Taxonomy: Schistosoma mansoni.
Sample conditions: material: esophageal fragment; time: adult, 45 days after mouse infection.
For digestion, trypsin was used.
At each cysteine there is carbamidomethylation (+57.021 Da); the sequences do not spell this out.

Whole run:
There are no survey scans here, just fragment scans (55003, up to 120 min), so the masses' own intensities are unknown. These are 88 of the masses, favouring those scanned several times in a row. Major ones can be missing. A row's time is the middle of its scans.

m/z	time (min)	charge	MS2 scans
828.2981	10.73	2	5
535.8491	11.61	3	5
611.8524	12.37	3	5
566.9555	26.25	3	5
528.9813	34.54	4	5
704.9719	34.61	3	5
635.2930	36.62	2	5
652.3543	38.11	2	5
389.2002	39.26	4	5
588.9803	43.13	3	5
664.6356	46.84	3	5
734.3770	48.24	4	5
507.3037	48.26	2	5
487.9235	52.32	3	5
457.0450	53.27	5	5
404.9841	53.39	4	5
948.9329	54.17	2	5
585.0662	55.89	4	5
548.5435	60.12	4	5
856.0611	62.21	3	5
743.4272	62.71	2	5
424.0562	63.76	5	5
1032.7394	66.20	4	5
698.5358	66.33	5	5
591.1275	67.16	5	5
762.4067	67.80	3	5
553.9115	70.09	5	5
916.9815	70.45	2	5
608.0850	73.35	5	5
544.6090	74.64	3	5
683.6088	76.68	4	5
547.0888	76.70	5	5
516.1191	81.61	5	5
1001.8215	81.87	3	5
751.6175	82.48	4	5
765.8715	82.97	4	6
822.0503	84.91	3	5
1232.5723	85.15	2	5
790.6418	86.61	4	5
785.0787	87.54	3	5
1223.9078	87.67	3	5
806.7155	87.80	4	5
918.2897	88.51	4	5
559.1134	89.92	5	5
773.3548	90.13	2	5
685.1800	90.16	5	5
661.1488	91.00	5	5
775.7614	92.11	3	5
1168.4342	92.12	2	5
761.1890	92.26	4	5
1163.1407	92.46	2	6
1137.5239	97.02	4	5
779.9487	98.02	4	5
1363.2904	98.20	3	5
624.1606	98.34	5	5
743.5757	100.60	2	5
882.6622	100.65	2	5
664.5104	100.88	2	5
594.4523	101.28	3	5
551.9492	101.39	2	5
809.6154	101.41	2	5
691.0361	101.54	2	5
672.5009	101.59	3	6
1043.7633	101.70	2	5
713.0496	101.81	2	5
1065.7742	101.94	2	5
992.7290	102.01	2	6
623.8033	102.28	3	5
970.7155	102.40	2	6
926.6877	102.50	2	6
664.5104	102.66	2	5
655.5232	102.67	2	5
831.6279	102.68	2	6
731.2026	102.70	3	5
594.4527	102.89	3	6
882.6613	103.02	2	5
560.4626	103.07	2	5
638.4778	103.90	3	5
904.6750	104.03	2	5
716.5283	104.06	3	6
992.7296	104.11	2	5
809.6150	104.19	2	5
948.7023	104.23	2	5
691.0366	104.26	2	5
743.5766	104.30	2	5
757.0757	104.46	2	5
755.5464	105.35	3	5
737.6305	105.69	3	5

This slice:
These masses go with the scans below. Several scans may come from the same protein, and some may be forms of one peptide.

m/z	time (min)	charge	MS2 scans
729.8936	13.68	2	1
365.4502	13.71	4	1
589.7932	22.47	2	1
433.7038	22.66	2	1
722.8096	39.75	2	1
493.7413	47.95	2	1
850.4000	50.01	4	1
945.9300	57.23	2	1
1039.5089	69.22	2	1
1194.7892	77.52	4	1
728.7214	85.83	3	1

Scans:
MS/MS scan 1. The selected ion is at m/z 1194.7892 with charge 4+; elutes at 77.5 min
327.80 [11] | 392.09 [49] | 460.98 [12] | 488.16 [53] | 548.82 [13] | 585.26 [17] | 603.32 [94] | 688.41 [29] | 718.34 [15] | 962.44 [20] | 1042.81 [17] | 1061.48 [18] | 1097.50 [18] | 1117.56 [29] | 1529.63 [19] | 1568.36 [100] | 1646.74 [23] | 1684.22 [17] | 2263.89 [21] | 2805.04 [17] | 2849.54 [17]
Peak annotations: none
Proposed peptide: no reliable match

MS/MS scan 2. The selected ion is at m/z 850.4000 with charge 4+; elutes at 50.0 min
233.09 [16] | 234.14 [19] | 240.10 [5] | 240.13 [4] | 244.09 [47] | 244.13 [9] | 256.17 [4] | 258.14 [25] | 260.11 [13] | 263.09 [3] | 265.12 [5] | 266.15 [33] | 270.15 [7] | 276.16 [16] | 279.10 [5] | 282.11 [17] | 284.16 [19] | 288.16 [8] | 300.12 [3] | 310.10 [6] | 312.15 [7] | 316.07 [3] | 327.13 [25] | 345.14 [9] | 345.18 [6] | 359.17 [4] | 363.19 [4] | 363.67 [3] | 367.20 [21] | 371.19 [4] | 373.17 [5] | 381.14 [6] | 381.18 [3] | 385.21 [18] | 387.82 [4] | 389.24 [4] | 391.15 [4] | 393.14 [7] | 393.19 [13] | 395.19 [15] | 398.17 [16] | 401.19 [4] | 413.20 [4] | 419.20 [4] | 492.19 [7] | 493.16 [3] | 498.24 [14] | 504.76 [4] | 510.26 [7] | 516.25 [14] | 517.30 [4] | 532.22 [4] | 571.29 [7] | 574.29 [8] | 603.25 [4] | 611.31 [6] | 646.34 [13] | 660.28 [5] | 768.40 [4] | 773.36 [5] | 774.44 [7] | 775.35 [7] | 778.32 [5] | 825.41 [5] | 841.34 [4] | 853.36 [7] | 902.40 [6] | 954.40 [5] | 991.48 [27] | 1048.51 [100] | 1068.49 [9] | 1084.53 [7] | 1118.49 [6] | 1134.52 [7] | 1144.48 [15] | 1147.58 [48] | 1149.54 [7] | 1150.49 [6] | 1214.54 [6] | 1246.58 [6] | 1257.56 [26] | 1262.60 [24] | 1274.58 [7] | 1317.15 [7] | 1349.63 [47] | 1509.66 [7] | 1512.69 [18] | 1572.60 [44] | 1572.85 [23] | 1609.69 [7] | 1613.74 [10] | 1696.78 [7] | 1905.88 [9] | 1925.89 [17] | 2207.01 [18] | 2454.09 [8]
Peak annotations: 258.14 y_2-H2O; 266.15 internal-PSV-H2O; 270.15 internal-SVT-H2O; 276.16 y_2; 282.11 internal-DPS-H2O; 284.16 internal-PSV; 288.16 internal-SVT; 300.12 internal-DPS; 312.15 y_7^3+; 359.17 internal-MQV; 371.19 internal-EQI; 373.17 internal-EDK; 385.21 a_4; 389.24 y_3; 391.15 internal-MMQ; 395.19 b_4-H2O; 413.20 b_4; 419.20 internal-SVTM; 492.19 internal-TMMQ; 516.25 y_9-NH3^2+; 517.30 y_4; 574.29 y_10^2+; 646.34 y_5; 774.44 y_6; 991.48 y_8; 1048.51 y_9; 1084.53 y_19^2+; 1147.58 y_10; 1214.54 b_11-NH3; 1262.60 y_11; 1349.63 y_12; 1512.69 y_13; 1613.74 y_14
Proposed peptide: IDPSVTMMQVEDKPDVTYSDVGGCKEQIEK (very high)
From: 26S proteasome regulatory subunit 7 (G4V969)
Likely also present: DQTASELEEYKIQM[+15.9949]EETFESK, 3+, precursor 851.05. Ions: 234.14 y_2; 244.09 b_2; 345.14 b_3; 363.19 y_3; 510.26 y_4; 611.31 y_5; 1144.48 y_9; 1257.56 y_10; 2207.01 y_18

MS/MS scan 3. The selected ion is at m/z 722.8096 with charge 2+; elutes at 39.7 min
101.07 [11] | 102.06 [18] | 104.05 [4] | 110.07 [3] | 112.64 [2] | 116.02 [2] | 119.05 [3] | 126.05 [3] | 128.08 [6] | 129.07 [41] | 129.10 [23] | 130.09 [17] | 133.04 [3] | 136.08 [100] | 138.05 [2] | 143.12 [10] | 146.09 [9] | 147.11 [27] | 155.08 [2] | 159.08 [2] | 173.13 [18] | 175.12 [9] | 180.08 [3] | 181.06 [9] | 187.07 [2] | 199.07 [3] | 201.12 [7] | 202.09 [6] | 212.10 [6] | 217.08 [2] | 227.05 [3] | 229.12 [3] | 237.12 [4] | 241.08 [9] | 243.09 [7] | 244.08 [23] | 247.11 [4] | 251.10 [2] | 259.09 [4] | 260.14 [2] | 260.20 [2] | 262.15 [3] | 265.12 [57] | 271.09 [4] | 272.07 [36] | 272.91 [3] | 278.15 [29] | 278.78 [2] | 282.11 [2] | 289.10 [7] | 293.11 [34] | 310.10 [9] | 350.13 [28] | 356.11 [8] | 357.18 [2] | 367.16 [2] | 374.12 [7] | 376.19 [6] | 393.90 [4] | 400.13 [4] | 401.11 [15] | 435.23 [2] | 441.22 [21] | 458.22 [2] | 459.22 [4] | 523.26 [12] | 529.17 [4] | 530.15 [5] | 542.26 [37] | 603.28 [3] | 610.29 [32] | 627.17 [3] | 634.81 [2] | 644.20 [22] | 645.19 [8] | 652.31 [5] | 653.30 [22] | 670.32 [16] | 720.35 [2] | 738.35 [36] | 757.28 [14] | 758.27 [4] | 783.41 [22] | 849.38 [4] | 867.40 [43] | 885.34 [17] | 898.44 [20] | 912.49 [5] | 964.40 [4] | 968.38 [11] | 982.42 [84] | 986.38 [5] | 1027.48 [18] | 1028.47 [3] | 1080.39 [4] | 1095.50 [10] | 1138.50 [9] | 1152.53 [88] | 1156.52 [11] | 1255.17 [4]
Peak annotations: 101.07 a_1; 102.06 Imm-E; 104.05 Imm-M; 129.10 y_1-H2O; 130.09 y_1-NH3; 133.04 Imm-C(cam); 136.08 Imm-Y; 147.11 y_1; 260.14 y_2-H2O; 271.09 b_2-H2O; 272.07 b_2-NH3; 278.15 y_2; 289.10 b_2; 356.11 internal-EED-H2O; 357.18 internal-DIQ; 374.12 internal-EED; 400.13 b_3-H2O; 401.11 b_3-NH3; 441.22 y_3; 458.22 internal-DIQT; 529.17 b_4-H2O; 530.15 b_4-NH3; 542.26 y_4; 644.20 b_5-H2O; 645.19 b_5-NH3; 652.31 y_5-H2O; 653.30 y_5-NH3; 670.32 y_5; 757.28 b_6-H2O; 758.27 b_6-NH3; 783.41 y_6; 885.34 b_7-H2O; 898.44 y_7; 986.38 b_8-H2O; 1027.48 y_8; 1138.50 y_9-H2O; 1156.52 y_9
Proposed peptide: QCEEDIQTYMK (very high)
From: 26S proteasome regulatory subunit 7 (G4V969)

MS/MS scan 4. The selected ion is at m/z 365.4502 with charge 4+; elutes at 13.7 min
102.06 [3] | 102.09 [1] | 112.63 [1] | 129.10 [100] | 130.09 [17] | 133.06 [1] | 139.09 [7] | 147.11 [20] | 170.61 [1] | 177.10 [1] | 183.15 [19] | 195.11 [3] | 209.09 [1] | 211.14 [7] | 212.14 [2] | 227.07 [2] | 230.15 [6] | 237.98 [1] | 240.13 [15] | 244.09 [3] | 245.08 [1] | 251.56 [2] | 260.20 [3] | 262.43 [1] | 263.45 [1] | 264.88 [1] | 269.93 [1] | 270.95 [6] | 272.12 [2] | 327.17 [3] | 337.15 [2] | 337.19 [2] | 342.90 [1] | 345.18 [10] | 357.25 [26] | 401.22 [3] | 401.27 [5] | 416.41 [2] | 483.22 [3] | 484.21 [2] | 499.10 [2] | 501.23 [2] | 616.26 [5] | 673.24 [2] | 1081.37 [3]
Peak annotations: 102.06 Imm-E; 129.10 y_1-H2O; 130.09 y_1-NH3; 147.11 y_1; 170.61 y_3-NH3^2+; 212.14 b_2-H2O; 230.15 b_2; 260.20 y_2; 327.17 b_3-H2O; 345.18 b_3; 357.25 y_3; 501.23 internal-DQKE
Proposed peptide: TKDQKEDEKPIK (high)
From: 26S proteasome regulatory subunit 7 (G4V969)

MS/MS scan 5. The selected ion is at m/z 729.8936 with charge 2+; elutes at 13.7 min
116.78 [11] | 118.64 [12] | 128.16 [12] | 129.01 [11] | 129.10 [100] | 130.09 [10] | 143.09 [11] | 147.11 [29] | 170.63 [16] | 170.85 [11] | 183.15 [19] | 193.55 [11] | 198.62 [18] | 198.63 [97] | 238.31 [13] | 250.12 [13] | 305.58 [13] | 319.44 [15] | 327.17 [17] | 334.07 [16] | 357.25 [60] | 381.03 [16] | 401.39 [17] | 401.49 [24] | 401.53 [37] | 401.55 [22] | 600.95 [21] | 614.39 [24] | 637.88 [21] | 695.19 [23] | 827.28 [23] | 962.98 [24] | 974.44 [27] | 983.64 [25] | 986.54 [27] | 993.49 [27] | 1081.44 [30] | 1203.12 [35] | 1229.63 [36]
Peak annotations: 129.10 y_1-H2O; 130.09 y_1-NH3; 147.11 y_1; 327.17 b_3-H2O; 357.25 y_3; 614.39 y_5; 974.44 b_8; 986.54 y_8; 1229.63 y_10
Proposed peptide: TKDQKEDEKPIK (very high)
From: 26S proteasome regulatory subunit 7 (G4V969)

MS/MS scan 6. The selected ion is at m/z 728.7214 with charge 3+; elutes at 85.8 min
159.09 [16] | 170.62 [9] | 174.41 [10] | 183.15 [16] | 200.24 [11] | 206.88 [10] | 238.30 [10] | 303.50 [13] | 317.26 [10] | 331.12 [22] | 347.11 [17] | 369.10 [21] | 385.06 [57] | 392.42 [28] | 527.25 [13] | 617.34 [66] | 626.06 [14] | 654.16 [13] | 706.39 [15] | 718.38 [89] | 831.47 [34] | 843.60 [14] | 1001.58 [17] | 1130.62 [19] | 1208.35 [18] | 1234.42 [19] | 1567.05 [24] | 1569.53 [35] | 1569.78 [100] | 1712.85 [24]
Peak annotations: 331.12 b_3; 617.34 y_6; 718.38 y_7; 831.47 y_8; 1001.58 y_10; 1130.62 y_11
Proposed peptide: TNDPITADLIEGLITGSNLAR (high)
From: Phosphodiesterase (A0A3Q0KF67)

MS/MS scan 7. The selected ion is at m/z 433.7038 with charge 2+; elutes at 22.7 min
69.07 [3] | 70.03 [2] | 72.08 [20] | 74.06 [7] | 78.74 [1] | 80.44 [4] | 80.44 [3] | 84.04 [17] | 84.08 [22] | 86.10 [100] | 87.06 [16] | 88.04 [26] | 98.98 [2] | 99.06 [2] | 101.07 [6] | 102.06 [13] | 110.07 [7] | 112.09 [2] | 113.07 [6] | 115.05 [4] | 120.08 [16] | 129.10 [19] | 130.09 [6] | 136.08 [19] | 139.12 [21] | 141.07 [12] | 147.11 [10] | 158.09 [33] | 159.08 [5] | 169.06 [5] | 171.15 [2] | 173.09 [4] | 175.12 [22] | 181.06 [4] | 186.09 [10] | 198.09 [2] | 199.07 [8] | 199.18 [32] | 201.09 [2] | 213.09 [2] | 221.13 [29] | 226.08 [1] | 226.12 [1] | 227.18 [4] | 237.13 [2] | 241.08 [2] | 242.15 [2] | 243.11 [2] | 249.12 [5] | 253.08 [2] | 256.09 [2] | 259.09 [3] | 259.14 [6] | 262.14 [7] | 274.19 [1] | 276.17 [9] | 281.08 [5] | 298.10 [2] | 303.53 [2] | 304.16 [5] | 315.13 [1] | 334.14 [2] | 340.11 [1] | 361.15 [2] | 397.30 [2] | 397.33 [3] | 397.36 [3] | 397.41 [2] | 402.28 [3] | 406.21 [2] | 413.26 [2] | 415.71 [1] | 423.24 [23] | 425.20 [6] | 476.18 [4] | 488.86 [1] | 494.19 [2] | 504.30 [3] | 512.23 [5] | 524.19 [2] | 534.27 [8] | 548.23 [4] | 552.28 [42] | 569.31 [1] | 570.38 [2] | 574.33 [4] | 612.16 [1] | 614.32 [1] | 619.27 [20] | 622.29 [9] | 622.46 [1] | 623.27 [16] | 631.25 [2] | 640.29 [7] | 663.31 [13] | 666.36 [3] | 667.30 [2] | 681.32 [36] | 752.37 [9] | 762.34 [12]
Peak annotations: 74.06 Imm-T; 84.04 Imm-E-H2O; 87.06 a_1; 102.06 Imm-E; 112.09 Imm-R-NH3; 120.08 Imm-F; 158.09 a_2; 169.06 b_2-NH3; 175.12 y_1; 186.09 b_2; 259.14 y_2-NH3; 276.17 y_2; 298.10 b_3-NH3; 315.13 b_3; 406.21 y_3-NH3; 423.24 y_3; 534.27 y_4-H2O; 552.28 y_4; 663.31 y_5-H2O; 681.32 y_5
Proposed peptide: NAEEFTR (very high)
From: E2 ubiquitin-conjugating enzyme (G4LXI7)

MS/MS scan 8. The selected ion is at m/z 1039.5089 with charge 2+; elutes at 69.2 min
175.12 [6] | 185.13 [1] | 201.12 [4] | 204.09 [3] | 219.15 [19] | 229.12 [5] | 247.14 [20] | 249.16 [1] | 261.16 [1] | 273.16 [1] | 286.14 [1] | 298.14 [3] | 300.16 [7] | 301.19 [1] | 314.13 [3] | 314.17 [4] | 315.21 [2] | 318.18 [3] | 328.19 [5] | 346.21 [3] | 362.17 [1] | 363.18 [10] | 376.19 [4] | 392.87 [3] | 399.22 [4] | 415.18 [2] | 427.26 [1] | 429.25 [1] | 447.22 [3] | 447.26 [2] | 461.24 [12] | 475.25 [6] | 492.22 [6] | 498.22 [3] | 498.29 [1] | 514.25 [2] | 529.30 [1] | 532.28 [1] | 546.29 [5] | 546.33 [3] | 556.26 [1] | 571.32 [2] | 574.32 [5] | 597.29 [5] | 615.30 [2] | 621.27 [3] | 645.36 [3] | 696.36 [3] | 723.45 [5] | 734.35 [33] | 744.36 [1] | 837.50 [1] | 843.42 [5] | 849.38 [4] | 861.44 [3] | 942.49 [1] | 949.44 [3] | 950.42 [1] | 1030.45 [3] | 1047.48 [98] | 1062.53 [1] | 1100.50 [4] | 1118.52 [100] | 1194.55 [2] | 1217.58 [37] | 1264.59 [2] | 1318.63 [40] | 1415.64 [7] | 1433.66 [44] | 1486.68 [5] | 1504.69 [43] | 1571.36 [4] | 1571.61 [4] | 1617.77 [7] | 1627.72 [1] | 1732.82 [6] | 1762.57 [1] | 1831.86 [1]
Peak annotations: 175.12 y_1; 185.13 internal-LA; 201.12 internal-TV; 219.15 a_2; 229.12 internal-DL; 247.14 b_2; 300.16 internal-DLA; 314.13 internal-PTD; 314.17 internal-VVD; 328.19 internal-VDL; 346.21 b_3; 363.18 y_3; 399.22 internal-VDLA; 415.18 internal-DLAD; 427.26 internal-VVDL; 461.24 b_4; 492.22 y_4; 546.33 a_5; 556.26 internal-PTDIE; 574.32 b_5; 621.27 y_5; 645.36 b_6; 734.35 y_6; 843.42 b_8-H2O; 849.38 y_7; 861.44 b_8; 942.49 b_9-H2O; 950.42 y_8; 1030.45 y_9-NH3; 1047.48 y_9; 1100.50 y_10-H2O; 1118.52 y_10; 1217.58 y_11; 1318.63 y_12; 1415.64 y_13-H2O; 1433.66 y_13; 1486.68 y_14-H2O; 1504.69 y_14; 1617.77 y_15; 1732.82 y_16; 1831.86 y_17
Proposed peptide: FVVDLADTVAPTDIEEGMR (very high)
From: 26S proteasome regulatory subunit 7 (G4V969)

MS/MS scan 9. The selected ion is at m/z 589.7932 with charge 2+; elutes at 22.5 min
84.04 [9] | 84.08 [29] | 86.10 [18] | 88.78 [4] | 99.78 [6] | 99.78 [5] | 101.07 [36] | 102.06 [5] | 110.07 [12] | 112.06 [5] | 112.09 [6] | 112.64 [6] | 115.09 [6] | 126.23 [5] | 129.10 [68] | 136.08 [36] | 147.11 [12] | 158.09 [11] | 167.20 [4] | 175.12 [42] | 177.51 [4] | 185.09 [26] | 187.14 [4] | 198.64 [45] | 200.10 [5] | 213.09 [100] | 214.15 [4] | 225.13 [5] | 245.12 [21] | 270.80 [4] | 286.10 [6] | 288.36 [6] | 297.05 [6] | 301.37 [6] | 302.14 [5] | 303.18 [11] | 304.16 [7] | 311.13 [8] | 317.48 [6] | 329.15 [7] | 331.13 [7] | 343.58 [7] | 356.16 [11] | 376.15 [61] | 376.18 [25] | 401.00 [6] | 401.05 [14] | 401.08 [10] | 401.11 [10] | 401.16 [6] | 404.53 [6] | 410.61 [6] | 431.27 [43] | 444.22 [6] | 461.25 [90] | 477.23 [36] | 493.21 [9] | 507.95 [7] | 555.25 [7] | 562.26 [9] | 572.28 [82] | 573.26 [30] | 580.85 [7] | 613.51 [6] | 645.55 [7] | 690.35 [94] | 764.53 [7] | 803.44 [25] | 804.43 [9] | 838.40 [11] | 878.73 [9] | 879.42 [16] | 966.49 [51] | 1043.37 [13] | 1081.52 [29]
Peak annotations: 84.04 Imm-Q-NH3; 84.08 Imm-K-NH3; 86.10 Imm-L/I; 101.07 Imm-Q; 112.09 Imm-R-NH3; 129.10 y_1-H2O; 136.08 Imm-Y; 147.11 y_1; 185.09 a_2; 213.09 b_2; 331.13 internal-SDQ; 376.15 b_3; 431.27 y_3; 690.35 y_6; 803.44 y_7; 966.49 y_8; 1081.52 y_9
Proposed peptide: PDYLGSDQRK (very high)
From: 26S proteasome regulatory subunit 7 (G4V969)

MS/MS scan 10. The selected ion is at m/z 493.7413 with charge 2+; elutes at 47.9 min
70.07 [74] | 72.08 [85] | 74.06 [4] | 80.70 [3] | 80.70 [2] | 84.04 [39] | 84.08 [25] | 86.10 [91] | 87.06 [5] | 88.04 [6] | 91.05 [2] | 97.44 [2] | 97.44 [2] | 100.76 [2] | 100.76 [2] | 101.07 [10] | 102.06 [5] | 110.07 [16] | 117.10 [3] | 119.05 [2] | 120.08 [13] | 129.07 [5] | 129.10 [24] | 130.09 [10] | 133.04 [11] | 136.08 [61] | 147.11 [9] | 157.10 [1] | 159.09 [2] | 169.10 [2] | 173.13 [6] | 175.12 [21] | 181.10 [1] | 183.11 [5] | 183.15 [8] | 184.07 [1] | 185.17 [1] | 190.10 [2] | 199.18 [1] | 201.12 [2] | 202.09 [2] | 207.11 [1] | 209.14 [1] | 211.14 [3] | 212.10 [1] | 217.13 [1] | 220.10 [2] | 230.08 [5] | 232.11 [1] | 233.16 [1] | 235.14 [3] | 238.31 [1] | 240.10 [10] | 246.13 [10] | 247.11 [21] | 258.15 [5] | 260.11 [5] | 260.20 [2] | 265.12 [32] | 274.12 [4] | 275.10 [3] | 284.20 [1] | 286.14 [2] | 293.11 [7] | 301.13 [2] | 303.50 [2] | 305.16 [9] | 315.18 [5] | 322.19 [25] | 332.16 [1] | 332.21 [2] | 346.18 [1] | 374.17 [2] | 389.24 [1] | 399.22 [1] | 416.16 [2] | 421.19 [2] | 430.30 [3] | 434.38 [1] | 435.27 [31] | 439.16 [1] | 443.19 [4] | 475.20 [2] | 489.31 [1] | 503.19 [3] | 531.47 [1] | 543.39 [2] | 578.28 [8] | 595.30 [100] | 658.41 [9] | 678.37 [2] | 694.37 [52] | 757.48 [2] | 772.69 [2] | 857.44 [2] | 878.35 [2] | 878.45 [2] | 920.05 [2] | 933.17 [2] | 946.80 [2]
Peak annotations: 72.08 Imm-V; 84.04 Imm-E-H2O; 86.10 Imm-L/I; 102.06 a_1; 120.08 Imm-F; 133.04 Imm-C(cam); 136.08 Imm-Y; 175.12 y_1; 232.11 internal-VC-CO; 246.13 internal-CI-CO; 260.11 internal-VC; 265.12 a_2; 274.12 internal-CI; 275.10 b_2-H2O; 293.11 b_2; 305.16 y_2-NH3; 322.19 y_2; 374.17 b_3-H2O; 421.19 internal-CIF; 435.27 y_3; 578.28 y_4-NH3; 595.30 y_4; 694.37 y_5; 857.44 y_6
Proposed peptide: EYVCIFR (very high)
From: PUA domain-containing protein (A0A5K4EFY9)

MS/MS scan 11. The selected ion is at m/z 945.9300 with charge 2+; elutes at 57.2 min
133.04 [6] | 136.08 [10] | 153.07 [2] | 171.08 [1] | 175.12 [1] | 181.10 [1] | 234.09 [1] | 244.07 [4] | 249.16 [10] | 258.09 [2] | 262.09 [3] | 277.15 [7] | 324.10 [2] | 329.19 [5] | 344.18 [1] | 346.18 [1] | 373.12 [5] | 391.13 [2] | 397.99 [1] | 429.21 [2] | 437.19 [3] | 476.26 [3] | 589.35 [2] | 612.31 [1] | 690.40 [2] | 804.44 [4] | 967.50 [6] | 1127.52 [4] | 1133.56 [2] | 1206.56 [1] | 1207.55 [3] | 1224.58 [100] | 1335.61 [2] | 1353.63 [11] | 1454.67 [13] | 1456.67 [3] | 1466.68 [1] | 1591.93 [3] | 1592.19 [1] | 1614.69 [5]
Peak annotations: 136.08 Imm-Y; 175.12 y_1; 234.09 internal-CT-CO; 244.07 internal-CT-H2O; 249.16 a_2; 258.09 internal-PC; 262.09 internal-CT; 277.15 b_2; 324.10 internal-YC; 329.19 y_3; 373.12 internal-CTE-H2O; 391.13 internal-CTE; 437.19 b_3; 476.26 y_4; 589.35 y_5; 690.40 y_6; 804.44 y_7; 967.50 y_8; 1127.52 y_9; 1206.56 y_10-H2O; 1207.55 y_10-NH3; 1224.58 y_10; 1335.61 y_11-H2O; 1353.63 y_11; 1454.67 y_12
Proposed peptide: LYCTEPCYNTLFGPR (very high)
From: Cysteine-rich protein 1 (A0A5K4F9B5)

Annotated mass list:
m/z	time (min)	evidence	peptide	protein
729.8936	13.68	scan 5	TKDQKEDEKPIK	26S proteasome regulatory subunit 7 (G4V969)
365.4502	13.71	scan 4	TKDQKEDEKPIK	26S proteasome regulatory subunit 7 (G4V969)
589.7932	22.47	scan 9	PDYLGSDQRK	26S proteasome regulatory subunit 7 (G4V969)
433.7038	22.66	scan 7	NAEEFTR	E2 ubiquitin-conjugating enzyme (G4LXI7)
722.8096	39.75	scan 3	QCEEDIQTYMK	26S proteasome regulatory subunit 7 (G4V969)
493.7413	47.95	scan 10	EYVCIFR	PUA domain-containing protein (A0A5K4EFY9)
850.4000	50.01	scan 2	IDPSVTMMQVEDKPDVTYSDVGGCKEQIEK	26S proteasome regulatory subunit 7 (G4V969)
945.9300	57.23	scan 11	LYCTEPCYNTLFGPR	Cysteine-rich protein 1 (A0A5K4F9B5)
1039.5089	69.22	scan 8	FVVDLADTVAPTDIEEGMR	26S proteasome regulatory subunit 7 (G4V969)
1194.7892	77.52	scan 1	unlabelled	-
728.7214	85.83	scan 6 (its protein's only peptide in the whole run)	TNDPITADLIEGLITGSNLAR	Phosphodiesterase (A0A3Q0KF67) (rests on one peptide)

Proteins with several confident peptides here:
- Scans 2, 3, 4, 5, 8 and 9: 5 peptides of 26S proteasome regulatory subunit 7 (G4V969). These scans cover residues 2-23, 47-57, 121-139 and 157-186 of its 433 residues.